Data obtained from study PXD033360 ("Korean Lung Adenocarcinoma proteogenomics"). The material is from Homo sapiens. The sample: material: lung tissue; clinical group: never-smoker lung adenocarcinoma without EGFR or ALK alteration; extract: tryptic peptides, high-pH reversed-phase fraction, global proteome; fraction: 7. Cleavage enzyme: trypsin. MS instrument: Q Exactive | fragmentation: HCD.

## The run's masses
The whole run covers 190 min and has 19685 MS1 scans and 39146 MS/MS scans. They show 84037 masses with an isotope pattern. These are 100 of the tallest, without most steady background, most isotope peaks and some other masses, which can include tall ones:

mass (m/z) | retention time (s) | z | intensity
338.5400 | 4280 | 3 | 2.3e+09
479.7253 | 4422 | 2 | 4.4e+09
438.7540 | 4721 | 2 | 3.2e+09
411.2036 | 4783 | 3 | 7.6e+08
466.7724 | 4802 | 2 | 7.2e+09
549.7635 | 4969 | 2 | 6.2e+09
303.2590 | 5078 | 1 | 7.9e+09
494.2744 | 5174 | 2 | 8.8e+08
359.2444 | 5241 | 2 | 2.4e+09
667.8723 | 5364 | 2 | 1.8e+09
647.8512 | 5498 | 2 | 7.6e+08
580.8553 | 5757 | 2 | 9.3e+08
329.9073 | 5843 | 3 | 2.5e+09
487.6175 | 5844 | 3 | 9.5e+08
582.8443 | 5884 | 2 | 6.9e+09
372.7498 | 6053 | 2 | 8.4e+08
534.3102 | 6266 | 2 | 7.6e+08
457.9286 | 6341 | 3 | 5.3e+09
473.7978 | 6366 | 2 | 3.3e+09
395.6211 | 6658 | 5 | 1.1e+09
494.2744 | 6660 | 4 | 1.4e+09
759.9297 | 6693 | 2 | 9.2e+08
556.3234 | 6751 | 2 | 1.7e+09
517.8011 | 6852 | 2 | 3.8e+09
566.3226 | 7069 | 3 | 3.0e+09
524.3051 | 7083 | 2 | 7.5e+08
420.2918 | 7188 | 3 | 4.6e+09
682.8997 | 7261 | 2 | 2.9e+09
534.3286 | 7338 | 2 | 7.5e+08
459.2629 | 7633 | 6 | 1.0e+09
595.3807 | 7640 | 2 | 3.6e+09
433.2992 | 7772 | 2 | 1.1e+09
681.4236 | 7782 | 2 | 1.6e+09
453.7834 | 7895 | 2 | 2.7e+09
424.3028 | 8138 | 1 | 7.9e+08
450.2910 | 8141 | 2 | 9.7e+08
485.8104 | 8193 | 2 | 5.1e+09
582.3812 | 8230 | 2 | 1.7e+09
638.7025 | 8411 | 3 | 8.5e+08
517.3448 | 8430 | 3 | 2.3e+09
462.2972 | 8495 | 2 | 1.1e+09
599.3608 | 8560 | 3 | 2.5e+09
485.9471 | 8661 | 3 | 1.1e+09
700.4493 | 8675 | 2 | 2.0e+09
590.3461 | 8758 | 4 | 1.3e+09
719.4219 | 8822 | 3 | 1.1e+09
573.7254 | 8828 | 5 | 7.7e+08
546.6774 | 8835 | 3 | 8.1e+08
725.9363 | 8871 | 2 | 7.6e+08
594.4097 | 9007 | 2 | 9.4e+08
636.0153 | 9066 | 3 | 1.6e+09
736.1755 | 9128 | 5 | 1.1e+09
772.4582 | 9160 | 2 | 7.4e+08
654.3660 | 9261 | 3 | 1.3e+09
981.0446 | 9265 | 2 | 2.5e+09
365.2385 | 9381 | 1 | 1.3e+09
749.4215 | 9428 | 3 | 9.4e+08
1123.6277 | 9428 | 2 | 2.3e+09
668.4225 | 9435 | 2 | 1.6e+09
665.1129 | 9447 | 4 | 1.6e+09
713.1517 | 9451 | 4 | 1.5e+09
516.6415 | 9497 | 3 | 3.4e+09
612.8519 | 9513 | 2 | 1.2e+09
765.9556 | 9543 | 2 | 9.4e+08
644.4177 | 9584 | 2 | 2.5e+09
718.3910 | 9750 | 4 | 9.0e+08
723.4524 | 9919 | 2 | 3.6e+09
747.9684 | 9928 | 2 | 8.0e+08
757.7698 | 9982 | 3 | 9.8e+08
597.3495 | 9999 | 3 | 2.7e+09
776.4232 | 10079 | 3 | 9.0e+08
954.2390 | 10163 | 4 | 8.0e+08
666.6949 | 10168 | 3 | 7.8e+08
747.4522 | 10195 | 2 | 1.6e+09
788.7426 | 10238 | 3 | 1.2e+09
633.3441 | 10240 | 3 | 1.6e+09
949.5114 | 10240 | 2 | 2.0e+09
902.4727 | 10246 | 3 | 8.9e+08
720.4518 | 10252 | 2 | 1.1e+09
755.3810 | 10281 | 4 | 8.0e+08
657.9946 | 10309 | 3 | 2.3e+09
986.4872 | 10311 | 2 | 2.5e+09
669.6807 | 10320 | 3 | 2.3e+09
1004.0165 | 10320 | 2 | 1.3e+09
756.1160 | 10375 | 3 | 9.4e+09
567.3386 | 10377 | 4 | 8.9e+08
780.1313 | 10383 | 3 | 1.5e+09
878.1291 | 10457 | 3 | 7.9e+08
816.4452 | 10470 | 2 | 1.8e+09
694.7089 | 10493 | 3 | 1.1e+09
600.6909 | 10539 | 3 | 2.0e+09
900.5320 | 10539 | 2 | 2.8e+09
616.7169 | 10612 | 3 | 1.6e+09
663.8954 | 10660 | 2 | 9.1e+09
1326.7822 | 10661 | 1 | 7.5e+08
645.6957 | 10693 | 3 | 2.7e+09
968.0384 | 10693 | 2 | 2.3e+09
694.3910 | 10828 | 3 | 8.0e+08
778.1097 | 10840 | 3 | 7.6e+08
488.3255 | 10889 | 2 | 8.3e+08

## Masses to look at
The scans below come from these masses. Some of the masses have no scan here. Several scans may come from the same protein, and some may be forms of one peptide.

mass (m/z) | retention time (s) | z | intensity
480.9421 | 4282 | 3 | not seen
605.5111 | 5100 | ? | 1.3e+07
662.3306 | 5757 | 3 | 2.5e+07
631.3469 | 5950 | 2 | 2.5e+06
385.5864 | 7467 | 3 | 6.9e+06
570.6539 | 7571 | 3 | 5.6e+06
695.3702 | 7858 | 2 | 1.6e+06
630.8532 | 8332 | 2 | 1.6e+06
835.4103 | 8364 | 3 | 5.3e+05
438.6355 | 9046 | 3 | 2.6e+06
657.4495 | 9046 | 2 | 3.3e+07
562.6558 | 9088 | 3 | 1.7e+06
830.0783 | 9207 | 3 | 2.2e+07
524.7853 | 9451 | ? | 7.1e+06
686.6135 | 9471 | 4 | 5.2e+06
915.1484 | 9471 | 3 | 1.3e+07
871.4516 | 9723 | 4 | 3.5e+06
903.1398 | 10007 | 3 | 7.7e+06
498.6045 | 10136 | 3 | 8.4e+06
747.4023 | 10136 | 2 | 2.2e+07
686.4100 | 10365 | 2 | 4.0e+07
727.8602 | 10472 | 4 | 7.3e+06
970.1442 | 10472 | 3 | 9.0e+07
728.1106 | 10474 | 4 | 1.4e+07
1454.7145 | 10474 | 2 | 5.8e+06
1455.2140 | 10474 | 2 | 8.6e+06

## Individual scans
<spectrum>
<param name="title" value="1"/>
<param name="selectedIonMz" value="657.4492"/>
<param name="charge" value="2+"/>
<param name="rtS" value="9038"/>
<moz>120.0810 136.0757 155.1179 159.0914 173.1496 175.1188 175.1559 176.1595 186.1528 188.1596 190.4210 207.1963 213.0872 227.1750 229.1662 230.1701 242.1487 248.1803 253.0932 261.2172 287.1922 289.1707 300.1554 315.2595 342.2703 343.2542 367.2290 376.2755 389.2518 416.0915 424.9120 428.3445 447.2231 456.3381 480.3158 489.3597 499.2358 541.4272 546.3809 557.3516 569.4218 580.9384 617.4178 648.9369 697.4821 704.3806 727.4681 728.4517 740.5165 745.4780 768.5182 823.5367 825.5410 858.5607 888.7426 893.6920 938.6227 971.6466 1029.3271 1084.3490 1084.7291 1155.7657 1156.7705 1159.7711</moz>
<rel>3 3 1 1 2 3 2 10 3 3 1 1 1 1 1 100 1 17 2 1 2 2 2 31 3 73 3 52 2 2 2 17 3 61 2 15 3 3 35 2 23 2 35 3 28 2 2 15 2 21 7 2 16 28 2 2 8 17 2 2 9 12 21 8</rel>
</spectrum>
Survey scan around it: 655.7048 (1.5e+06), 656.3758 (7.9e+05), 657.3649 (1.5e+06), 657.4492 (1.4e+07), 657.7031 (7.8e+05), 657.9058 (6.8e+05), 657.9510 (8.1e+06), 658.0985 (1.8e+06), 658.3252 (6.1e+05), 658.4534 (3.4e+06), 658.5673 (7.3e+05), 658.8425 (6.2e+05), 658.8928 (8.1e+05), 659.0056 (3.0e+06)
Candidate: [TMT6plex]-LIIQAGIK[TMT6plex]
Assignment confidence: firm
From: Deoxycytidylate deaminase (DCTD, P32321)
Fragment assignments: 376.2755 [y1], 489.3597 [y2], 546.3809 [y3], 617.4178 [y4], 745.4780 [y5], 858.5607 [y6], 971.6466 [y7], 343.2542 [b1], 456.3381 [b2], 569.4218 [b3], 697.4821 [b4], 768.5182 [b5], 825.5410 [b6], 938.6227 [b7], 728.4517 [y5-NH3], 315.2595 [a1], 428.3445 [a2], 541.4272 [a3], 648.9369 [precursor-NH3²⁺], 227.1750 [internal II], 242.1487 [internal IQ], 230.1701 [intact tag]

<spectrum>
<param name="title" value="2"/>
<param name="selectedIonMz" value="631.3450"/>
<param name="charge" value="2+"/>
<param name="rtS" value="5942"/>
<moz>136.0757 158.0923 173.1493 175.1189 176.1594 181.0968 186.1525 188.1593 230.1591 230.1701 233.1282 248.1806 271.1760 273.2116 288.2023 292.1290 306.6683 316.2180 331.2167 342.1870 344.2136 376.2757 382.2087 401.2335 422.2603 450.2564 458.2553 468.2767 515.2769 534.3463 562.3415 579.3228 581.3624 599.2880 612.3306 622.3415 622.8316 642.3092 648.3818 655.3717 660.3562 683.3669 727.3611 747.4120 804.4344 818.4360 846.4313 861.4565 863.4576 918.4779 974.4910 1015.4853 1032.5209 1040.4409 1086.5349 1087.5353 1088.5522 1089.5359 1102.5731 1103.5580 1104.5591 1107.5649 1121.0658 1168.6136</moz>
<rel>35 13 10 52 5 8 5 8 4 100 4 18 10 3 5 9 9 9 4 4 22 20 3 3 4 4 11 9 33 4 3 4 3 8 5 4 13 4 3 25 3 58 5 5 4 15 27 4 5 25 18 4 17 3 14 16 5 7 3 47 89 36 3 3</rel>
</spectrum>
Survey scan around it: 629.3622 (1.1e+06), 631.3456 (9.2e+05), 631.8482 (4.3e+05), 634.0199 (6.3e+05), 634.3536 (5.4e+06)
Candidate: [TMT6plex]-NGGGPAYQLR
Assignment confidence: firm
From: Pleckstrin homology domain-containing family A member 6 (PLEKHA6, Q9Y2H5)
Fragment assignments: 175.1189 [y1], 288.2023 [y2], 579.3228 [y4], 747.4120 [y6], 804.4344 [y7], 861.4565 [y8], 918.4779 [y9], 344.2136 [b1], 401.2335 [b2], 458.2553 [b3], 515.2769 [b4], 612.3306 [b5], 683.3669 [b6], 846.4313 [b7], 974.4910 [b8], 158.0923 [y1-NH3], 271.1760 [y2-NH3], 316.2180 [a1], 655.3717 [a6], 818.4360 [a7], 622.3415 [precursor-H2O²⁺], 622.8316 [precursor-NH3²⁺], 136.0757 [Imm-Y], 230.1701 [intact tag]

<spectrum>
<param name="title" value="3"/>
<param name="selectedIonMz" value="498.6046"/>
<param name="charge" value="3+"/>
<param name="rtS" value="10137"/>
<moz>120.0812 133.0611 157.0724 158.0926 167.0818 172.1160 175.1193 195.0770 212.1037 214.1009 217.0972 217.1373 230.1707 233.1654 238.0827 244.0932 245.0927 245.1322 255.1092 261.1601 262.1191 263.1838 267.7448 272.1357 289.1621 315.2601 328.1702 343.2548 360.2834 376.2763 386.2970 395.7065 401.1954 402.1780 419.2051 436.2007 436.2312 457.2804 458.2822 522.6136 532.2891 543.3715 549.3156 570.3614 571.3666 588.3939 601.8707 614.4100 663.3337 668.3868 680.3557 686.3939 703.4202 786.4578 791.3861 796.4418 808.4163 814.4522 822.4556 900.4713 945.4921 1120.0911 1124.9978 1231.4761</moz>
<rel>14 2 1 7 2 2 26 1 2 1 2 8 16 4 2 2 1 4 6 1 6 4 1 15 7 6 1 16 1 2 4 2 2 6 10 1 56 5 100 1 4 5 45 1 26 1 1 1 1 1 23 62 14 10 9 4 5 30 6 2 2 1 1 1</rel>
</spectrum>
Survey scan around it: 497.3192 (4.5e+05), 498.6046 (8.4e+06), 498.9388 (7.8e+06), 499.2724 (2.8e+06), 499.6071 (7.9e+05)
Candidate: [TMT6plex]-LDIDQMIFNR
Assignment confidence: firm
From: Amine oxidase [copper-containing] 3 (AOC3, Q16853)
Fragment assignments: 175.1193 [y1], 289.1621 [y2], 436.2312 [y3], 549.3156 [y4], 680.3557 [y5], 808.4163 [y6], 343.2548 [b1], 458.2822 [b2], 571.3666 [b3], 686.3939 [b4], 814.4522 [b5], 945.4921 [b6], 158.0926 [y1-NH3], 272.1357 [y2-NH3], 419.2051 [y3-NH3], 532.2891 [y4-NH3], 663.3337 [y5-NH3], 791.3861 [y6-NH3], 668.3868 [b4-H2O], 796.4418 [b5-H2O], 315.2601 [a1], 543.3715 [a3], 786.4578 [a5], 217.1373 [internal MI-CO], 233.1654 [internal IF-CO], 244.0932 [internal DQ], 245.1322 [internal MI], 261.1601 [internal IF], 262.1191 [internal FN], 120.0812 [Imm-F], 230.1707 [intact tag]

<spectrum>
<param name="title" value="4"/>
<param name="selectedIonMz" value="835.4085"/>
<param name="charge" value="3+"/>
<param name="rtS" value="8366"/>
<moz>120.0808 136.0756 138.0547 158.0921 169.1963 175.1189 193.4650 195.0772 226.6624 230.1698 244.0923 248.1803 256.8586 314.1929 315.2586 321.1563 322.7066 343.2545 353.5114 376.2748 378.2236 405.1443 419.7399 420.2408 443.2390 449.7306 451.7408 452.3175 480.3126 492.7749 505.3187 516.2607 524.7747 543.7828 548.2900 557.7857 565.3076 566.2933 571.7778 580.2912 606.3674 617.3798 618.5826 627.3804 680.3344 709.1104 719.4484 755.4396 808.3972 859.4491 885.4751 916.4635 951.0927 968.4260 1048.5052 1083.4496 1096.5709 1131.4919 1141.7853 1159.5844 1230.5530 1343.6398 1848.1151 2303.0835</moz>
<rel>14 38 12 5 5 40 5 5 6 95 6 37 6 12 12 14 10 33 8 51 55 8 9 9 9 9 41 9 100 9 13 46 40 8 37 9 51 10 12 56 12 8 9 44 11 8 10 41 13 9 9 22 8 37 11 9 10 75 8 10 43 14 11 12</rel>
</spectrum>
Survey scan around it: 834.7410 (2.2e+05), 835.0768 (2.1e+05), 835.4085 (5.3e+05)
Candidate: [TMT6plex]-LHFQM[Oxidation]EQIVYC[Carbamidomethyl]QDQVYR selected as M+2
Assignment confidence: firm
From: Interferon-induced GTP-binding protein Mx1 (MX1, P20591)
Fragment assignments: 175.1189 [y1], 565.3076 [y4], 680.3344 [y5], 808.3972 [y6], 968.4260 [y7], 1131.4919 [y8], 1230.5530 [y9], 1343.6398 [y10], 343.2545 [b1], 480.3126 [b2], 627.3804 [b3], 314.1929 [b3²⁺], 755.4396 [b4], 378.2236 [b4²⁺], 451.7408 [b5²⁺], 516.2607 [b6²⁺], 1159.5844 [b7], 580.2912 [b7²⁺], 158.0921 [y1-NH3], 321.1563 [y2-NH3], 571.7778 [b7-NH3²⁺], 315.2586 [a1], 452.3175 [a2], 244.0923 [internal QD], 405.1443 [internal QM[Oxidation]E], 120.0808 [Imm-F], 136.0756 [Imm-Y], 230.1698 [intact tag]

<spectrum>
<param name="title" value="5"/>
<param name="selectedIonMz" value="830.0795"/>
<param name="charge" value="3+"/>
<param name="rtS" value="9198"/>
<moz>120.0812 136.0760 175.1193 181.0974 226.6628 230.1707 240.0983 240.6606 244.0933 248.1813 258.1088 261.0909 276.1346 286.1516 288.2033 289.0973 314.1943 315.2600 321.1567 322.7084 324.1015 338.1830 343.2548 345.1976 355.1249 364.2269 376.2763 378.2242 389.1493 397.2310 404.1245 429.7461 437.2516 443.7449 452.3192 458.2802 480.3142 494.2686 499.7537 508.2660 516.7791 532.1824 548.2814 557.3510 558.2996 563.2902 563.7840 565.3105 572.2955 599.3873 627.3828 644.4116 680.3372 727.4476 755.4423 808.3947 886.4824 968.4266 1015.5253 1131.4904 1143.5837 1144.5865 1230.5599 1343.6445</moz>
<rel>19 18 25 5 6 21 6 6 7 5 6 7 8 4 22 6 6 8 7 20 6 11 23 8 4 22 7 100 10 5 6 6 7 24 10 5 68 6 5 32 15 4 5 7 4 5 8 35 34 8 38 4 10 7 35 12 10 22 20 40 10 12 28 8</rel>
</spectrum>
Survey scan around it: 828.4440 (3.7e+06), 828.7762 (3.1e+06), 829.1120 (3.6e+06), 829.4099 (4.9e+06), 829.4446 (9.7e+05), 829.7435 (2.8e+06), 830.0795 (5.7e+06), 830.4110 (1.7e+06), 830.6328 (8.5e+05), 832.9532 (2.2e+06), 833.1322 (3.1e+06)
Candidate: [TMT6plex]-LHFQMEQIVYC[Carbamidomethyl]QDQVYR selected as M+2
Assignment confidence: firm
From: Interferon-induced GTP-binding protein Mx1 (MX1, P20591)
Fragment assignments: 175.1193 [y1], 338.1830 [y2], 437.2516 [y3], 565.3105 [y4], 680.3372 [y5], 808.3947 [y6], 968.4266 [y7], 1131.4904 [y8], 1230.5599 [y9], 1343.6445 [y10], 343.2548 [b1], 480.3142 [b2], 240.6606 [b2²⁺], 627.3828 [b3], 314.1943 [b3²⁺], 755.4423 [b4], 378.2242 [b4²⁺], 886.4824 [b5], 443.7449 [b5²⁺], 1015.5253 [b6], 508.2660 [b6²⁺], 1143.5837 [b7], 572.2955 [b7²⁺], 321.1567 [y2-NH3], 548.2814 [y4-NH3], 499.7537 [b6-NH3²⁺], 563.2902 [b7-H2O²⁺], 563.7840 [b7-NH3²⁺], 315.2600 [a1], 452.3192 [a2], 599.3873 [a3], 727.4476 [a4], 240.0983 [internal EQ-H2O], 244.0933 [internal QD], 258.1088 [internal EQ], 261.0909 [internal ME], 276.1346 [internal FQ], 289.0973 [internal C[Carbamidomethyl]Q], 324.1015 [internal YC[Carbamidomethyl]], 389.1493 [internal QME], 404.1245 [internal C[Carbamidomethyl]QD], 532.1824 [internal C[Carbamidomethyl]QDQ], 120.0812 [Imm-F], 136.0760 [Imm-Y], 230.1707 [intact tag], 1144.5865 [b7 M+1]

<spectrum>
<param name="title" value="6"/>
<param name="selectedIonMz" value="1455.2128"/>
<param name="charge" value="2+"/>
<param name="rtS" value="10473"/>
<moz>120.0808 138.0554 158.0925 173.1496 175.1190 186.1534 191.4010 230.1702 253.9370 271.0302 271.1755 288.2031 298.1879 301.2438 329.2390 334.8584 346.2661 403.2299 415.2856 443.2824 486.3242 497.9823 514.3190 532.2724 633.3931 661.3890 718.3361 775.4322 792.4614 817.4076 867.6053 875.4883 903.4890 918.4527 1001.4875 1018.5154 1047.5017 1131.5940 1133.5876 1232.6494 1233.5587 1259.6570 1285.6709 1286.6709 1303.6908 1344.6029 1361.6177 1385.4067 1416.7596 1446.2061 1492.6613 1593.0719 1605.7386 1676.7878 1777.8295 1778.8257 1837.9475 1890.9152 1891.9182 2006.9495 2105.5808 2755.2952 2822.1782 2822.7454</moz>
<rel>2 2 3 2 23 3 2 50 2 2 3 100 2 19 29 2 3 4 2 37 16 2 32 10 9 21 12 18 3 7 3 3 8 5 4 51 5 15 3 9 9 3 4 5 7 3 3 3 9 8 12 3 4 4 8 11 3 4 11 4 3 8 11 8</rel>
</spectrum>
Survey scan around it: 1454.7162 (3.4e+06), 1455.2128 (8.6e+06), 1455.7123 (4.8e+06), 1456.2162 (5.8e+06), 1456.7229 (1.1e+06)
Candidate: [TMT6plex]-VNAFNQDITALMQGEETVGEEDIR selected as M+1
Assignment confidence: firm
From: Interferon-induced GTP-binding protein Mx1 (MX1, P20591)
Fragment assignments: 175.1190 [y1], 288.2031 [y2], 403.2299 [y3], 532.2724 [y4], 718.3361 [y6], 817.4076 [y7], 918.4527 [y8], 1047.5017 [y9], 1233.5587 [y11], 1361.6177 [y12], 1492.6613 [y13], 1605.7386 [y14], 1676.7878 [y15], 1777.8295 [y16], 1890.9152 [y17], 329.2390 [b1], 443.2824 [b2], 514.3190 [b3], 661.3890 [b4], 775.4322 [b5], 903.4890 [b6], 1018.5154 [b7], 1131.5940 [b8], 1232.6494 [b9], 1303.6908 [b10], 1416.7596 [b11], 158.0925 [y1-NH3], 271.1755 [y2-NH3], 1344.6029 [y12-NH3], 1001.4875 [b7-NH3], 1285.6709 [b10-H2O], 301.2438 [a1], 415.2856 [a2], 486.3242 [a3], 633.3931 [a4], 875.4883 [a6], 1446.2061 [precursor-NH3²⁺], 120.0808 [Imm-F], 230.1702 [intact tag], 1286.6709 [b10-H2O M+1], 1778.8257 [y16 M+1], 1891.9182 [y17 M+1]

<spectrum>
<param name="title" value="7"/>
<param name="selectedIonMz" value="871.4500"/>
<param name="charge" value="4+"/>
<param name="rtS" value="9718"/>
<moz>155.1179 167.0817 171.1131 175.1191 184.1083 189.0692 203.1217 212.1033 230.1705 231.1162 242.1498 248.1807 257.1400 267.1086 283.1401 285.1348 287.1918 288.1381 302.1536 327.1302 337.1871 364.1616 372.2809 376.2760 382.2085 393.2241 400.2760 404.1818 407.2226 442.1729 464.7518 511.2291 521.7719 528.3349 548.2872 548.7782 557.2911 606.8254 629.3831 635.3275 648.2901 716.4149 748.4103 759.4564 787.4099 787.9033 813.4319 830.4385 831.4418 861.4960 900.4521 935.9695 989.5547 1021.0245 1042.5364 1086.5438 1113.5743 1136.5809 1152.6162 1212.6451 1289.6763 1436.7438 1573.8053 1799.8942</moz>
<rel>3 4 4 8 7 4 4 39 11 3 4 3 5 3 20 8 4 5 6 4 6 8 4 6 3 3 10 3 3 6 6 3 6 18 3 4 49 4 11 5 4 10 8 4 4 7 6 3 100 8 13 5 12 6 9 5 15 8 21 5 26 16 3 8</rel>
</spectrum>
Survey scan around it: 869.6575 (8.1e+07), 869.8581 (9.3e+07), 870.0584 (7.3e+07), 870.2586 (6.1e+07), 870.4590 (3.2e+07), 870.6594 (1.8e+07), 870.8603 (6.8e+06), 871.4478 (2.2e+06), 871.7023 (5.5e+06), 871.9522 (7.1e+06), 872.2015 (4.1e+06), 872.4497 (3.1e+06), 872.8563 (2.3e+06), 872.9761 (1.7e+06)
Candidate: [TMT6plex]-GIQTSDPNAVVMGLAPEHFHYQILNQAFR
Assignment confidence: firm
From: Haloacid dehalogenase-like hydrolase domain-containing protein 2 (HDHD2, Q9H0R4)
Fragment assignments: 175.1191 [y1], 393.2241 [y3], 635.3275 [y5], 748.4103 [y6], 861.4960 [y7], 989.5547 [y8], 1152.6162 [y9], 1289.6763 [y10], 1436.7438 [y11], 1573.8053 [y12], 787.4099 [y12²⁺], 1799.8942 [y14], 900.4521 [y14²⁺], 935.9695 [y15²⁺], 1021.0245 [y17²⁺], 1086.5438 [y18²⁺], 287.1918 [b1], 400.2760 [b2], 528.3349 [b3], 629.3831 [b4], 716.4149 [b5], 831.4418 [b6], 1042.5364 [b8], 1113.5743 [b9], 1212.6451 [b10], 813.4319 [b6-H2O], 372.2809 [a2], 171.1131 [internal AV], 184.1083 [internal PN-CO], 189.0692 [internal MG], 203.1217 [internal VM-CO], 212.1033 [internal PN], 231.1162 [internal VM], 242.1498 [internal IQ], 257.1400 [internal HF-CO], 267.1086 [internal EH], 283.1401 [internal PNA], 285.1348 [internal HF], 288.1381 [internal VMG], 302.1536 [internal MGL], 327.1302 [internal DPN], 364.1616 [internal PEH], 382.2085 [internal PNAV], 511.2291 [internal PEHF], 648.2901 [internal PEHFH], 230.1705 [intact tag]

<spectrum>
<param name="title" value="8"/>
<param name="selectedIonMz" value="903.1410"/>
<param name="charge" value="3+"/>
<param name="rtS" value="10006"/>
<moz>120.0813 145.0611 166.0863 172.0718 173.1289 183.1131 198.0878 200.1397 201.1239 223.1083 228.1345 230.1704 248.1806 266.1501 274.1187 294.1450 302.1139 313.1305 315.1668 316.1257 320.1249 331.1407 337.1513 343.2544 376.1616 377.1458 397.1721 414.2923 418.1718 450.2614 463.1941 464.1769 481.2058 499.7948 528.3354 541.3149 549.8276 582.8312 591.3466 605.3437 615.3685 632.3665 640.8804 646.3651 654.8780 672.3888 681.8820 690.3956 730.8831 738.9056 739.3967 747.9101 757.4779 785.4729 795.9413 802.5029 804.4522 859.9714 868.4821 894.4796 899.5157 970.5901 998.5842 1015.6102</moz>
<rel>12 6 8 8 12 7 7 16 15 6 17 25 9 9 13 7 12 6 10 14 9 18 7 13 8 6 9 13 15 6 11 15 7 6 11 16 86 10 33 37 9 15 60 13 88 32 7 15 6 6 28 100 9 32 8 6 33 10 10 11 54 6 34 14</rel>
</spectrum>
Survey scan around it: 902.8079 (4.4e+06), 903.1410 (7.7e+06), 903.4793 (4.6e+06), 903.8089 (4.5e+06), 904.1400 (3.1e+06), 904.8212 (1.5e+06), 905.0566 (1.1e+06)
Candidate: [TMT6plex]-LANSGINVM[Oxidation]QVADLQSINISGNGF
Assignment confidence: good
From: Transcription factor Sp1 (SP1, P08047)
Fragment assignments: 166.0863 [y1], 223.1083 [y2], 337.1513 [y3], 481.2058 [y5], 343.2544 [b1], 414.2923 [b2], 528.3354 [b3], 615.3685 [b4], 672.3888 [b5], 785.4729 [b6], 899.5157 [b7], 998.5842 [b8], 320.1249 [y3-NH3], 376.1616 [y4-H2O], 377.1458 [y4-NH3], 463.1941 [y5-H2O], 464.1769 [y5-NH3], 757.4779 [a6], 970.5901 [a8], 315.1668 [internal SIN], 316.1257 [internal SGNG], 120.0813 [Imm-F], 230.1704 [intact tag]

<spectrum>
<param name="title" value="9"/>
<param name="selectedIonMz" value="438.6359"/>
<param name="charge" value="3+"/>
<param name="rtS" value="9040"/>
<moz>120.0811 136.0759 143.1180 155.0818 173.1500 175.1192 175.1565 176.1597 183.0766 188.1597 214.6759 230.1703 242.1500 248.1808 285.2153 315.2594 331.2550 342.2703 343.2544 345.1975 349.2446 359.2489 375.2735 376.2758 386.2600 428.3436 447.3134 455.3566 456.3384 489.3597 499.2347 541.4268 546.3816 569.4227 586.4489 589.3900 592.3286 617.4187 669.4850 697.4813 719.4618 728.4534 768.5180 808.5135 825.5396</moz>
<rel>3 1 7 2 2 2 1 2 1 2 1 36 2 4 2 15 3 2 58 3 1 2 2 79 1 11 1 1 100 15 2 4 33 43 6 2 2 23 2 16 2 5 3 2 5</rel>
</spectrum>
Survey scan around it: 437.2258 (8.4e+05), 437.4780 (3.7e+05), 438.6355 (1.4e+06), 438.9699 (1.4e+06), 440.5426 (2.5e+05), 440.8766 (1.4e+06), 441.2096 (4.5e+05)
Same neutral mass as scan 1, at another charge and at about the same time. Shared peaks include that scan's b3, b4, b5, b6, y1, y2, y3 and y4.
Candidate: [TMT6plex]-LIIQAGIK[TMT6plex]
Assignment confidence: firm
From: Deoxycytidylate deaminase (DCTD, P32321)
Fragment assignments: 376.2758 [y1], 489.3597 [y2], 546.3816 [y3], 617.4187 [y4], 343.2544 [b1], 456.3384 [b2], 569.4227 [b3], 697.4813 [b4], 768.5180 [b5], 825.5396 [b6], 359.2489 [y1-NH3], 728.4534 [y5-NH3], 808.5135 [b6-NH3], 315.2594 [a1], 428.3436 [a2], 541.4268 [a3], 669.4850 [a4], 242.1500 [internal IQ], 230.1703 [intact tag]

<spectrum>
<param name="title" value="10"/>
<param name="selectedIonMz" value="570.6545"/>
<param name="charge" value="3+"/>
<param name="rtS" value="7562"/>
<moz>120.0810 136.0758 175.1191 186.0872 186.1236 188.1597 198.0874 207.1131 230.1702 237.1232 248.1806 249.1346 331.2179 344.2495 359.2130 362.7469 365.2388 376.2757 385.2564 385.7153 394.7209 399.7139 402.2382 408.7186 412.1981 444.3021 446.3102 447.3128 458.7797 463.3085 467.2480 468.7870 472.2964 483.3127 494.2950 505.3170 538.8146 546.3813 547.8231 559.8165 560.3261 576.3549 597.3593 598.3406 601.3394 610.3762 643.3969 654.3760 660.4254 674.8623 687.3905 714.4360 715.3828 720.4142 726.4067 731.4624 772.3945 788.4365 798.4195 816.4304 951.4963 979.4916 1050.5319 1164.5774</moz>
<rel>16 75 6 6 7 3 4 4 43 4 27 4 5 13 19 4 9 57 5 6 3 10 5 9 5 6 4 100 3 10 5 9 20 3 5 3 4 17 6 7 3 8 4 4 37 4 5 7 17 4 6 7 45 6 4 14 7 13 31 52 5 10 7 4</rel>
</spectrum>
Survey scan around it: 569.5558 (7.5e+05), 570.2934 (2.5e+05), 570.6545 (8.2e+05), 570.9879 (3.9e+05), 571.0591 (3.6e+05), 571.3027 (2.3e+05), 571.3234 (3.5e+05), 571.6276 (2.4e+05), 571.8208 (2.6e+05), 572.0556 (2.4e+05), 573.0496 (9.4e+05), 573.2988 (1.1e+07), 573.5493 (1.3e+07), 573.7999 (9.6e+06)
Candidate: [TMT6plex]-EIENTYANVAK[TMT6plex]
Assignment confidence: firm
From: Chloride intracellular channel protein 2 (CLIC2, O15247)
Fragment assignments: 376.2757 [y1], 447.3128 [y2], 546.3813 [y3], 660.4254 [y4], 731.4624 [y5], 359.2130 [b1], 472.2964 [b2], 601.3394 [b3], 715.3828 [b4], 816.4304 [b5], 979.4916 [b6], 1050.5319 [b7], 1164.5774 [b8], 643.3969 [y4-NH3], 714.4360 [y5-NH3], 798.4195 [b5-H2O], 331.2179 [a1], 444.3021 [a2], 687.3905 [a4], 788.4365 [a5], 951.4963 [a6], 186.0872 [internal AN], 136.0758 [Imm-Y], 230.1702 [intact tag]

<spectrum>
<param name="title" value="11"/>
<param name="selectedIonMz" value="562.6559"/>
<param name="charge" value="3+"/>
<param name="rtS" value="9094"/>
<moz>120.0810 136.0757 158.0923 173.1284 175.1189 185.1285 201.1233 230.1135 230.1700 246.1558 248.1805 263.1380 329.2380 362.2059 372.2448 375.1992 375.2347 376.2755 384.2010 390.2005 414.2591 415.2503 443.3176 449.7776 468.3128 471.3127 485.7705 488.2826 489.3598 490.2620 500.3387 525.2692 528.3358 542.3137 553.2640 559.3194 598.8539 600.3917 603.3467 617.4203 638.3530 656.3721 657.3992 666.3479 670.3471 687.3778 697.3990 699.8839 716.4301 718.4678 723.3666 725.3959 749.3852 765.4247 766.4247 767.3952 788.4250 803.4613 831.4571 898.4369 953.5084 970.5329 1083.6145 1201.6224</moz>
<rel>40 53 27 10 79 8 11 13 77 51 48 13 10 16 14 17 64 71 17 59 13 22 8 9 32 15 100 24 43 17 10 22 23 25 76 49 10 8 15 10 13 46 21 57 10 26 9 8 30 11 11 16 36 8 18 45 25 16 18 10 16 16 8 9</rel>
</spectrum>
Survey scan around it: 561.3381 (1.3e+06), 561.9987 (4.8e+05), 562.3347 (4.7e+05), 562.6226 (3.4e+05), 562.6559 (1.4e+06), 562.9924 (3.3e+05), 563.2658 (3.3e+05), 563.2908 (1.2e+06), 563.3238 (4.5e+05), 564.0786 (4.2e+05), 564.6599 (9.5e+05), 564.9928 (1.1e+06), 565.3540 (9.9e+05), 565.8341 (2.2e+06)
Candidate: [TMT6plex]-VRPC[Carbamidomethyl]IDLIDSLR
Assignment confidence: firm
From: Interferon-induced GTP-binding protein Mx1 (MX1, P20591) (or a close relative)
Fragment assignments: 175.1189 [y1], 375.2347 [y3], 490.2620 [y4], 603.3467 [y5], 716.4301 [y6], 831.4571 [y7], 1201.6224 [y10], 329.2380 [b1], 970.5329 [b6], 485.7705 [b6²⁺], 1083.6145 [b7], 542.3137 [b7²⁺], 598.8539 [b8²⁺], 656.3721 [b9²⁺], 699.8839 [b10²⁺], 158.0923 [y1-NH3], 468.3128 [b2-NH3], 725.3959 [b4-NH3], 953.5084 [b6-NH3], 230.1700 [intact tag]

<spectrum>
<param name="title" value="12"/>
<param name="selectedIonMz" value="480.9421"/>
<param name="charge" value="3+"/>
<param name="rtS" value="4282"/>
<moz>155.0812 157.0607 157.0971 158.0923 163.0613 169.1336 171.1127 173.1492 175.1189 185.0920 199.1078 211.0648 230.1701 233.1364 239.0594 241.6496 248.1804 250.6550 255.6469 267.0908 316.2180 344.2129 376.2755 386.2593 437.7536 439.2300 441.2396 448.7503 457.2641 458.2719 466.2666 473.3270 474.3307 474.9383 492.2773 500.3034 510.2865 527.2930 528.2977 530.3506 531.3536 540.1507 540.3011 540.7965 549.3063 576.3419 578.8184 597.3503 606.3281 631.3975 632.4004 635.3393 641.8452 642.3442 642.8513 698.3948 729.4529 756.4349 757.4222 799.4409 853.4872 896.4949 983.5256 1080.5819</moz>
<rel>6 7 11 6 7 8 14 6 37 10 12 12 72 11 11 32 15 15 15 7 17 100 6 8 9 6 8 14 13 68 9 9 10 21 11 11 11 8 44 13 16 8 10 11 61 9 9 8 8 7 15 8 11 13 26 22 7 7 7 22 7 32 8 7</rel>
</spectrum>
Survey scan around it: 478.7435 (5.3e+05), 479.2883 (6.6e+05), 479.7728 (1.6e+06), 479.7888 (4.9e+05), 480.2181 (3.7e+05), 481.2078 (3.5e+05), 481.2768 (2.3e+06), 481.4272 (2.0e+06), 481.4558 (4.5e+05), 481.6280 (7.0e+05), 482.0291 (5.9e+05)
Candidate: [TMT6plex]-NPSPTTRPVSR
Assignment confidence: firm
From: Cip1-interacting zinc finger protein (CIZ1, Q9ULV3)
Fragment assignments: 175.1189 [y1], 458.2719 [y4], 457.2641 [y8²⁺], 549.3063 [y10²⁺], 344.2129 [b1], 528.2977 [b3], 492.2773 [b7²⁺], 158.0923 [y1-NH3], 597.3503 [y5-NH3], 698.3948 [y6-NH3], 799.4409 [y7-NH3], 896.4949 [y8-NH3], 448.7503 [y8-NH3²⁺], 983.5256 [y9-NH3], 540.3011 [y10-H2O²⁺], 510.2865 [b3-H2O], 316.2180 [a1], 500.3034 [a3], 474.9383 [precursor-H2O³⁺], 157.0971 [internal PS-CO], 171.1127 [internal PT-CO], 185.0920 [internal PS], 199.1078 [internal PT], 230.1701 [intact tag]

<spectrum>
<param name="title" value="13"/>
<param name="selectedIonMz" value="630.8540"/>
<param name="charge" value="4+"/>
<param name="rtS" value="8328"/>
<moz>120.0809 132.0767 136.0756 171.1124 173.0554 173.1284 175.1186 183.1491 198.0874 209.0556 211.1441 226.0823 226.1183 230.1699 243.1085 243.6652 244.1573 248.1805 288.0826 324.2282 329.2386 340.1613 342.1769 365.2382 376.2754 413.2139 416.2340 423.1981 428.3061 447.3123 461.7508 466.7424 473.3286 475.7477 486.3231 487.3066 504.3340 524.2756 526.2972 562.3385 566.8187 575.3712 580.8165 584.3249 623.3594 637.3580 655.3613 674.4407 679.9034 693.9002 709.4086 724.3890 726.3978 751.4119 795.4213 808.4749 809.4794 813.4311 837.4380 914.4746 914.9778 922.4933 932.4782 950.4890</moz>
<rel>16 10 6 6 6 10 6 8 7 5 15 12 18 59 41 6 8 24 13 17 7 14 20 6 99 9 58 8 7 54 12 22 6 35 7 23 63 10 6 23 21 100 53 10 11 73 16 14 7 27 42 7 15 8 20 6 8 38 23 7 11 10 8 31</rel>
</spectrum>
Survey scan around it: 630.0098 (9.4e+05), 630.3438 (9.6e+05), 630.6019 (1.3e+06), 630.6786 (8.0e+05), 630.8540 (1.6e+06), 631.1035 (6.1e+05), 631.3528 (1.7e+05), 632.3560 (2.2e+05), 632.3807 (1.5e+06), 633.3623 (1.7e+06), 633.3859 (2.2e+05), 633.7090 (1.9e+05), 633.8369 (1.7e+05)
Candidate: [TMT6plex]-ADPAAASHPLLLN[Deamidated]GDATVAQK[TMT6plex] selected as M+1
Assignment confidence: good
From: Interferon-induced GTP-binding protein Mx1 (MX1, P20591)
Fragment assignments: 376.2754 [y1], 504.3340 [y2], 575.3712 [y3], 674.4407 [y4], 416.2340 [b2], 584.3249 [b4], 655.3613 [b5], 726.3978 [b6], 813.4311 [b7], 950.4890 [b8], 475.7477 [b8²⁺], 524.2756 [b9²⁺], 580.8165 [b10²⁺], 637.3580 [b11²⁺], 693.9002 [b12²⁺], 751.4119 [b13²⁺], 837.4380 [b15²⁺], 486.3231 [y2-H2O], 487.3066 [y2-NH3], 244.1573 [y2-NH3²⁺], 795.4213 [b7-H2O], 932.4782 [b8-H2O], 466.7424 [b8-H2O²⁺], 914.4746 [b17-H2O²⁺], 922.4933 [a8], 171.1124 [internal VA], 173.0554 [internal N[Deamidated]G], 183.1491 [internal PL-CO], 211.1441 [internal PL], 288.0826 [internal N[Deamidated]GD], 324.2282 [internal PLL], 230.1699 [intact tag], 914.9778 [b17-H2O²⁺ M+1]

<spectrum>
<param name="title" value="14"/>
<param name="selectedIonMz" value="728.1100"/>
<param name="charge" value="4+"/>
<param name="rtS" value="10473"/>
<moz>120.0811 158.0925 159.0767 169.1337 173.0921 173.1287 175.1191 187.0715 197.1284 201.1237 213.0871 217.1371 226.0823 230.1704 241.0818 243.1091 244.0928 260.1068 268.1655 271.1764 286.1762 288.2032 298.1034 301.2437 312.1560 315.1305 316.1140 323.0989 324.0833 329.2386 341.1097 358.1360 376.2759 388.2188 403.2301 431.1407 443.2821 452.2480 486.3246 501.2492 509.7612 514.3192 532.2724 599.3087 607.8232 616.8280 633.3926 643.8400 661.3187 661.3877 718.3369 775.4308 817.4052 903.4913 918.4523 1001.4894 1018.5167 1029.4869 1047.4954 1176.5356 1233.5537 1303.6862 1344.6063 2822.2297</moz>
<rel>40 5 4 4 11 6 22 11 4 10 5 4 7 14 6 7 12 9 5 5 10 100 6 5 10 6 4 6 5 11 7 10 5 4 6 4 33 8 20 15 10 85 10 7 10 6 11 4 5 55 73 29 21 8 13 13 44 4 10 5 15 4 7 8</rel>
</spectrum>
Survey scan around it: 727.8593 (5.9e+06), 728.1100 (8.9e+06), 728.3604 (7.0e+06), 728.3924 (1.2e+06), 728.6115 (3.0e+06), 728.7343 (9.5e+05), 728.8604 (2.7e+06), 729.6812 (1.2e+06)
Candidate: [TMT6plex]-VNAFNQDITALMQGEETVGEEDIR selected as M+1
Assignment confidence: firm
From: Interferon-induced GTP-binding protein Mx1 (MX1, P20591)
Fragment assignments: 175.1191 [y1], 288.2032 [y2], 403.2301 [y3], 532.2724 [y4], 661.3187 [y5], 718.3369 [y6], 817.4052 [y7], 918.4523 [y8], 1047.4954 [y9], 1176.5356 [y10], 1233.5537 [y11], 329.2386 [b1], 443.2821 [b2], 514.3192 [b3], 661.3877 [b4], 775.4308 [b5], 903.4913 [b6], 1018.5167 [b7], 1303.6862 [b10], 158.0925 [y1-NH3], 271.1764 [y2-NH3], 1029.4869 [y9-H2O], 1001.4894 [b7-NH3], 301.2437 [a1], 486.3246 [a3], 633.3926 [a4], 159.0767 [internal GE-CO], 173.0921 [internal TA], 173.1287 [internal TV-CO], 187.0715 [internal GE], 201.1237 [internal TV], 243.1091 [internal NQ], 244.0928 [internal QD], 260.1068 [internal MQ], 268.1655 [internal ITA-H2O], 286.1762 [internal ITA], 298.1034 [internal GEE-H2O], 315.1305 [internal QGE], 316.1140 [internal GEE], 358.1360 [internal NQD], 431.1407 [internal GEED], 120.0811 [Imm-F], 230.1704 [intact tag]

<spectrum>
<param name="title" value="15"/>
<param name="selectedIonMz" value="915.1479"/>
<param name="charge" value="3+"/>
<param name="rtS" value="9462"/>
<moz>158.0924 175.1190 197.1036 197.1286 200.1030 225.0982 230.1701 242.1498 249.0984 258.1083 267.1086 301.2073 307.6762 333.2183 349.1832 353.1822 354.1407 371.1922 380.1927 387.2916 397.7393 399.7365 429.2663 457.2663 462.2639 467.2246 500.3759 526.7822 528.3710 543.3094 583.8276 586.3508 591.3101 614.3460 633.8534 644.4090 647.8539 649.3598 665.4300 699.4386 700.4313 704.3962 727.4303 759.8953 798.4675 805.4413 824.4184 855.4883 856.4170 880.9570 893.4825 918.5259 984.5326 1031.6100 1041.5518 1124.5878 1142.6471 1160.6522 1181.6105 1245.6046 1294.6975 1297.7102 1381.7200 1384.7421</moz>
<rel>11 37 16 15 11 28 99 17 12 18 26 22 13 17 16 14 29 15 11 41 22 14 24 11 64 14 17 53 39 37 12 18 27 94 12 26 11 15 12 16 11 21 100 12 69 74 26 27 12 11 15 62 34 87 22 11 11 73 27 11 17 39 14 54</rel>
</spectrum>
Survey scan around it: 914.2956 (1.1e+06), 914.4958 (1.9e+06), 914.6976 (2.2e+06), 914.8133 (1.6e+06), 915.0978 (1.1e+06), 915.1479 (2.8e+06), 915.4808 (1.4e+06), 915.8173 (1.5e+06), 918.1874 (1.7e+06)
Candidate: [TMT6plex]-AQNAIAGEGM[Oxidation]GISHELITLEISSR selected as M+1
Assignment confidence: firm
From: Interferon-induced GTP-binding protein Mx1 (MX1, P20591)
Fragment assignments: 175.1190 [y1], 349.1832 [y3], 462.2639 [y4], 591.3101 [y5], 704.3962 [y6], 805.4413 [y7], 918.5259 [y8], 1031.6100 [y9], 1160.6522 [y10], 1297.7102 [y11], 649.3598 [y11²⁺], 1384.7421 [y12], 301.2073 [b1], 429.2663 [b2], 543.3094 [b3], 614.3460 [b4], 727.4303 [b5], 798.4675 [b6], 855.4883 [b7], 984.5326 [b8], 1041.5518 [b9], 1245.6046 [b11], 856.4170 [b15²⁺], 158.0924 [y1-NH3], 1142.6471 [y10-H2O], 1124.5878 [b10-CH4SO], 1181.6105 [b11-CH4SO], 1294.6975 [b12-CH4SO], 1381.7200 [b13-CH4SO], 586.3508 [a4], 699.4386 [a5], 893.4825 [precursor-CH4SO³⁺], 197.1036 [internal SH-CO], 225.0982 [internal SH], 242.1498 [internal IAG], 249.0984 [internal HE-H2O], 258.1083 [internal AGE], 267.1086 [internal HE], 354.1407 [internal SHE], 371.1922 [internal IAGE], 380.1927 [internal HEL], 457.2663 [internal ELIT], 467.2246 [internal ISHE], 230.1701 [intact tag]

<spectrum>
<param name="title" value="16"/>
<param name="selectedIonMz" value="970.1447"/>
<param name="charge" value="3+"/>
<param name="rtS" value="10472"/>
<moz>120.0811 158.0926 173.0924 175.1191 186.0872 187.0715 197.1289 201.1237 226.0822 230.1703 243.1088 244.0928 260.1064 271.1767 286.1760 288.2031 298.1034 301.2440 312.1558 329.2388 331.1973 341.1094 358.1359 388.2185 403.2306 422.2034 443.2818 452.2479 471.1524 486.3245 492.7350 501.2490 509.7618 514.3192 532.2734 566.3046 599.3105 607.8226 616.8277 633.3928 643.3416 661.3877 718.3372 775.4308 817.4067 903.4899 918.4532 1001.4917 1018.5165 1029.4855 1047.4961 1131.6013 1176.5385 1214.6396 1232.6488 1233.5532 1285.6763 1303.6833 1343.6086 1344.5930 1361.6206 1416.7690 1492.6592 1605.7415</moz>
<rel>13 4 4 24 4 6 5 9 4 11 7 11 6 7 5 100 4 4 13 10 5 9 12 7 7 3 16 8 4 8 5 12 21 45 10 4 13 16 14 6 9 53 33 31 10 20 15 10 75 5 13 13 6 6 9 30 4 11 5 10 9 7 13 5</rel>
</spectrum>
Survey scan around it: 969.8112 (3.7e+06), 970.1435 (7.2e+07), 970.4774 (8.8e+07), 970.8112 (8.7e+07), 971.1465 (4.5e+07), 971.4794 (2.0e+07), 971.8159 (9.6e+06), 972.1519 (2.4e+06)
Candidate: [TMT6plex]-VNAFNQDITALMQGEETVGEEDIR
Assignment confidence: firm
From: Interferon-induced GTP-binding protein Mx1 (MX1, P20591)
Fragment assignments: 175.1191 [y1], 288.2031 [y2], 403.2306 [y3], 532.2734 [y4], 718.3372 [y6], 817.4067 [y7], 918.4532 [y8], 1047.4961 [y9], 1176.5385 [y10], 1233.5532 [y11], 1361.6206 [y12], 1492.6592 [y13], 1605.7415 [y14], 329.2388 [b1], 443.2818 [b2], 514.3192 [b3], 661.3877 [b4], 775.4308 [b5], 903.4899 [b6], 1018.5165 [b7], 1131.6013 [b8], 1232.6488 [b9], 1303.6833 [b10], 1416.7690 [b11], 158.0926 [y1-NH3], 271.1767 [y2-NH3], 1029.4855 [y9-H2O], 1343.6086 [y12-H2O], 1344.5930 [y12-NH3], 1001.4917 [b7-NH3], 1214.6396 [b9-H2O], 1285.6763 [b10-H2O], 301.2440 [a1], 486.3245 [a3], 633.3928 [a4], 173.0924 [internal TA], 186.0872 [internal NA], 187.0715 [internal GE], 201.1237 [internal TV], 243.1088 [internal NQ], 244.0928 [internal QD], 260.1064 [internal MQ], 286.1760 [internal ITA], 358.1359 [internal NQD], 120.0811 [Imm-F], 230.1703 [intact tag]

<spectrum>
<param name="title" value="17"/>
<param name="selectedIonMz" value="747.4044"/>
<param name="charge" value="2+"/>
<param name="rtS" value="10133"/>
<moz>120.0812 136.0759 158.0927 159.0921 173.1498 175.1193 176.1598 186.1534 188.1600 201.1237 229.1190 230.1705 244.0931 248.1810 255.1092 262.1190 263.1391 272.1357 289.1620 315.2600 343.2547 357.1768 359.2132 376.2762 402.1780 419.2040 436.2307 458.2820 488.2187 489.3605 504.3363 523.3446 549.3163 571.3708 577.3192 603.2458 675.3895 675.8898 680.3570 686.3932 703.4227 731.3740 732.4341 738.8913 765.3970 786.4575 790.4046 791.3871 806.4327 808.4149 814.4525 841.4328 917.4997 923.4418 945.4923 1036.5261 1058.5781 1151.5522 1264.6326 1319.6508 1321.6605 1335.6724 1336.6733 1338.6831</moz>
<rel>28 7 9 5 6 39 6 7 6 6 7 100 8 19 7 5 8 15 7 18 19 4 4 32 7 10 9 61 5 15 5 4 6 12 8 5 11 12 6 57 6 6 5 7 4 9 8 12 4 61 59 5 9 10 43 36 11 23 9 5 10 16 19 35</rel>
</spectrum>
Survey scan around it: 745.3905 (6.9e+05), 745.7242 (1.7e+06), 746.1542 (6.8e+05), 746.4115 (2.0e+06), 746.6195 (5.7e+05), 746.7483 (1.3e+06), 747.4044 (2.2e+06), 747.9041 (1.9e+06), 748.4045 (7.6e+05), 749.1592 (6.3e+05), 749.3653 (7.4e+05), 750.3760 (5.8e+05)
Same neutral mass as scan 3, in a different charge state and at about the same time. Recurring here: that scan's b5, b6, y1, y2, y3, y4, y5 and y6.
Candidate: [TMT6plex]-LDIDQMIFNR
Assignment confidence: firm
From: Amine oxidase [copper-containing] 3 (AOC3, Q16853)
Fragment assignments: 175.1193 [y1], 289.1620 [y2], 436.2307 [y3], 549.3163 [y4], 680.3570 [y5], 808.4149 [y6], 923.4418 [y7], 1036.5261 [y8], 1151.5522 [y9], 343.2547 [b1], 458.2820 [b2], 571.3708 [b3], 686.3932 [b4], 814.4525 [b5], 945.4923 [b6], 1058.5781 [b7], 158.0927 [y1-NH3], 272.1357 [y2-NH3], 419.2040 [y3-NH3], 791.3871 [y6-NH3], 315.2600 [a1], 786.4575 [a5], 917.4997 [a6], 738.8913 [precursor-NH3²⁺], 201.1237 [internal DI-CO], 229.1190 [internal DI], 244.0931 [internal DQ], 262.1190 [internal FN], 357.1768 [internal IDQ], 488.2187 [internal IDQM], 120.0812 [Imm-F], 230.1705 [intact tag]

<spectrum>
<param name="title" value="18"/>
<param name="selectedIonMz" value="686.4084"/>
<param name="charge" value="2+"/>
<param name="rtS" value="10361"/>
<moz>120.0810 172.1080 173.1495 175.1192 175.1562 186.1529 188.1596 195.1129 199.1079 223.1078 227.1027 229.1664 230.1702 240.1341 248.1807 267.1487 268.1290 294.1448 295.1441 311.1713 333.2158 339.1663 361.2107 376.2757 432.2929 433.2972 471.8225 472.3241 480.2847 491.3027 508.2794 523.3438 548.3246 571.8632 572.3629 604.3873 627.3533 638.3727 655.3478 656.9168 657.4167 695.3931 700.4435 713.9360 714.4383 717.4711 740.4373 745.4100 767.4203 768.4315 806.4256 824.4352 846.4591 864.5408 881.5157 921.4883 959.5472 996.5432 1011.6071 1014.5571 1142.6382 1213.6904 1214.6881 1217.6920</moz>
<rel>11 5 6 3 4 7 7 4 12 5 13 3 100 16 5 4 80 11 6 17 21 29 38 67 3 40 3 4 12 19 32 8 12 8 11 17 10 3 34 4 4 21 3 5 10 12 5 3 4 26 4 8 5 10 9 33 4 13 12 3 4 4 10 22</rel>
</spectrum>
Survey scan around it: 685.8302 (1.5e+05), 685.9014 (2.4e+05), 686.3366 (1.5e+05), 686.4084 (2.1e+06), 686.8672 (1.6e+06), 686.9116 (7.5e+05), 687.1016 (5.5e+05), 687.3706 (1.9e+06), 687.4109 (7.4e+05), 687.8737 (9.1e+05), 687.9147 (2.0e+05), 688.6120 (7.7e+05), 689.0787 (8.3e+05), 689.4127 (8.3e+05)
Candidate: [TMT6plex]-MFFLIDK[TMT6plex]
Assignment confidence: firm
From: Interferon-induced GTP-binding protein Mx1 (MX1, P20591)
Fragment assignments: 376.2757 [y1], 491.3027 [y2], 604.3873 [y3], 717.4711 [y4], 864.5408 [y5], 1011.6071 [y6], 361.2107 [b1], 508.2794 [b2], 655.3478 [b3], 768.4315 [b4], 881.5157 [b5], 996.5432 [b6], 700.4435 [y4-NH3], 333.2158 [a1], 480.2847 [a2], 627.3533 [a3], 740.4373 [a4], 120.0810 [Imm-F], 230.1702 [intact tag]

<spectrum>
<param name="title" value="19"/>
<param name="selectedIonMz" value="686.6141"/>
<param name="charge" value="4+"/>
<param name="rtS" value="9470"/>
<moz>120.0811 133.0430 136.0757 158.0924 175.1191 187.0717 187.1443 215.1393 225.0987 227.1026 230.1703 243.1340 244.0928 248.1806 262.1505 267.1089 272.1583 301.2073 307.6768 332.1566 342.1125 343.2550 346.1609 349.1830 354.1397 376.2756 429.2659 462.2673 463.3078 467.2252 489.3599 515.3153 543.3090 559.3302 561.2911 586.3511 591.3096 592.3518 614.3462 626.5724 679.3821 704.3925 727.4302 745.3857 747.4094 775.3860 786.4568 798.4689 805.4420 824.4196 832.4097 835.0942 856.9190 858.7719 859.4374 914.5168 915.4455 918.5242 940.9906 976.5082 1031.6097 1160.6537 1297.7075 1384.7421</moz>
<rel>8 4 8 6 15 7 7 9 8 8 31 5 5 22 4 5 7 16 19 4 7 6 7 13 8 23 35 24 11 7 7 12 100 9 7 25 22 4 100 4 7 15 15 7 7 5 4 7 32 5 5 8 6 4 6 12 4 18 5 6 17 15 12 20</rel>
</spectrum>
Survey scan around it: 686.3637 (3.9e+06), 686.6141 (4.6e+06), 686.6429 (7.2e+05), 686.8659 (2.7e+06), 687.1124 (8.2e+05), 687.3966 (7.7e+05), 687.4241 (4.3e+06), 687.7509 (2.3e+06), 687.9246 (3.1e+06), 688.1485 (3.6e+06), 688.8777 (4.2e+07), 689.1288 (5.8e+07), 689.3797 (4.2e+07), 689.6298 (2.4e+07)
Candidate: [TMT6plex]-AQNAIAGEGM[Oxidation]GISHELITLEISSR selected as M+1
Assignment confidence: firm
From: Interferon-induced GTP-binding protein Mx1 (MX1, P20591)
Fragment assignments: 175.1191 [y1], 262.1505 [y2], 349.1830 [y3], 462.2673 [y4], 591.3096 [y5], 704.3925 [y6], 805.4420 [y7], 918.5242 [y8], 1031.6097 [y9], 1160.6537 [y10], 1297.7075 [y11], 1384.7421 [y12], 301.2073 [b1], 429.2659 [b2], 543.3090 [b3], 614.3462 [b4], 727.4302 [b5], 798.4689 [b6], 158.0924 [y1-NH3], 332.1566 [y3-NH3], 515.3153 [a3], 586.3511 [a4], 187.0717 [internal GE], 187.1443 [internal IT-CO], 215.1393 [internal IT], 225.0987 [internal SH], 243.1340 [internal EL], 244.0928 [internal GEG], 267.1089 [internal HE], 354.1397 [internal SHE], 467.2252 [internal ISHE], 230.1703 [intact tag]

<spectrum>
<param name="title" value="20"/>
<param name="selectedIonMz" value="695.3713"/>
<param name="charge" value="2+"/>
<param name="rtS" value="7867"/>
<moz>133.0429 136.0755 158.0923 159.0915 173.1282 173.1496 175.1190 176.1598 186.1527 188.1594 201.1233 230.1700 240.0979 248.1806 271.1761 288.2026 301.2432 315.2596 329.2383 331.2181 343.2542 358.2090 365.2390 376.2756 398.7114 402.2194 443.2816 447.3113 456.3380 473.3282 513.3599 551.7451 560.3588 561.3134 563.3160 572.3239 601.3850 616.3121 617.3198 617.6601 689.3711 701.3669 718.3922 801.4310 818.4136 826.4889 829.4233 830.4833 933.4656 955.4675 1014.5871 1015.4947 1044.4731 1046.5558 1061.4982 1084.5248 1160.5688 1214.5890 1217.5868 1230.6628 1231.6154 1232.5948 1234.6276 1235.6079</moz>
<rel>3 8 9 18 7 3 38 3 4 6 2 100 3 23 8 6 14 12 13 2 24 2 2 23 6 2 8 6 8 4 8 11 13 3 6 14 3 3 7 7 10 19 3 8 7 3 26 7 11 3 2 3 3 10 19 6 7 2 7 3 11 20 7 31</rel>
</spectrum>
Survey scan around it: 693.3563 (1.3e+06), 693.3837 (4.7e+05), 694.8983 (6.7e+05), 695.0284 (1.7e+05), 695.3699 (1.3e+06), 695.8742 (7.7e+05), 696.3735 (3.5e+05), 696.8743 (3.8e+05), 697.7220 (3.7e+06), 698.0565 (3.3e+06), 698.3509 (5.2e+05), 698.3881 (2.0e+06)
Candidate: [TMT6plex]-VNEEQWSLR
Assignment confidence: firm
From: E3 ubiquitin-protein ligase UBR5 (UBR5, O95071)
Fragment assignments: 175.1190 [y1], 288.2026 [y2], 561.3134 [y4], 689.3711 [y5], 818.4136 [y6], 1061.4982 [y8], 329.2383 [b1], 443.2816 [b2], 572.3239 [b3], 701.3669 [b4], 829.4233 [b5], 1015.4947 [b6], 158.0923 [y1-NH3], 271.1761 [y2-NH3], 358.2090 [y3-NH3], 1044.4731 [y8-NH3], 1084.5248 [b7-H2O], 301.2432 [a1], 801.4310 [a5], 159.0915 [Imm-W], 230.1700 [intact tag]

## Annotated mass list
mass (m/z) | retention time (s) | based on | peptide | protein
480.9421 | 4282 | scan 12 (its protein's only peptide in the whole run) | [TMT6plex]-NPSPTTRPVSR | CIZ1 (rests on one peptide)
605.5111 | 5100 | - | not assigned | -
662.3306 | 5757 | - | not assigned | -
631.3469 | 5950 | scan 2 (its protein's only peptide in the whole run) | [TMT6plex]-NGGGPAYQLR | PLEKHA6 (rests on one peptide)
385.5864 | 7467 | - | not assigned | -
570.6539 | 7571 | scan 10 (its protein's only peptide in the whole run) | [TMT6plex]-EIENTYANVAK[TMT6plex] | CLIC2 (rests on one peptide)
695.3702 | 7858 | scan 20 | [TMT6plex]-VNEEQWSLR | UBR5
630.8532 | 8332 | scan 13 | [TMT6plex]-ADPAAASHPLLLN[Deamidated]GDATVAQK[TMT6plex] selected as M+1 | MX1
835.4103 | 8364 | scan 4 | [TMT6plex]-LHFQM[Oxidation]EQIVYC[Carbamidomethyl]QDQVYR selected as M+2 | MX1
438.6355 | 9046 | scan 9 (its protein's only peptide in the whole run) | [TMT6plex]-LIIQAGIK[TMT6plex] | DCTD (rests on one peptide)
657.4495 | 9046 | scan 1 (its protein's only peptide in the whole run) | [TMT6plex]-LIIQAGIK[TMT6plex] | DCTD (rests on one peptide)
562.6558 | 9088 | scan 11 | [TMT6plex]-VRPC[Carbamidomethyl]IDLIDSLR | MX1 (or a close relative)
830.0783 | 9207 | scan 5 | [TMT6plex]-LHFQMEQIVYC[Carbamidomethyl]QDQVYR selected as M+2 | MX1
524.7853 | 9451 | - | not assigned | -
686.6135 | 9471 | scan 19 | [TMT6plex]-AQNAIAGEGM[Oxidation]GISHELITLEISSR selected as M+1 | MX1
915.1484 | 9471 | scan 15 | [TMT6plex]-AQNAIAGEGM[Oxidation]GISHELITLEISSR selected as M+1 | MX1
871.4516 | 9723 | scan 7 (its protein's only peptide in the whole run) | [TMT6plex]-GIQTSDPNAVVMGLAPEHFHYQILNQAFR | HDHD2 (rests on one peptide)
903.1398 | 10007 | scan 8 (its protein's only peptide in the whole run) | [TMT6plex]-LANSGINVM[Oxidation]QVADLQSINISGNGF | SP1 (rests on one peptide)
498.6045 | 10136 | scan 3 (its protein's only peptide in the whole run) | [TMT6plex]-LDIDQMIFNR | AOC3 (rests on one peptide)
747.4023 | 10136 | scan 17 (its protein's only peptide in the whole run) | [TMT6plex]-LDIDQMIFNR | AOC3 (rests on one peptide)
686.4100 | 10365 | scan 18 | [TMT6plex]-MFFLIDK[TMT6plex] | MX1
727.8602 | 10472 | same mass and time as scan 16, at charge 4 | [TMT6plex]-VNAFNQDITALMQGEETVGEEDIR | MX1
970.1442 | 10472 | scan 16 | [TMT6plex]-VNAFNQDITALMQGEETVGEEDIR | MX1
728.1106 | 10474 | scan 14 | [TMT6plex]-VNAFNQDITALMQGEETVGEEDIR selected as M+1 | MX1
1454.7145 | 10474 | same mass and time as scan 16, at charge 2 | [TMT6plex]-VNAFNQDITALMQGEETVGEEDIR | MX1
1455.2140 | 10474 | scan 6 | [TMT6plex]-VNAFNQDITALMQGEETVGEEDIR selected as M+1 | MX1

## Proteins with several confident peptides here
- Scans 4, 5, 6, 11, 13, 14, 15, 16, 18 and 19: 6 peptides of Interferon-induced GTP-binding protein Mx1 (MX1, P20591). These scans cover residues 11-31, 49-60, 146-169, 372-402 and 523-539 of its 662 residues. 1 of the peptides could also come from a close relative.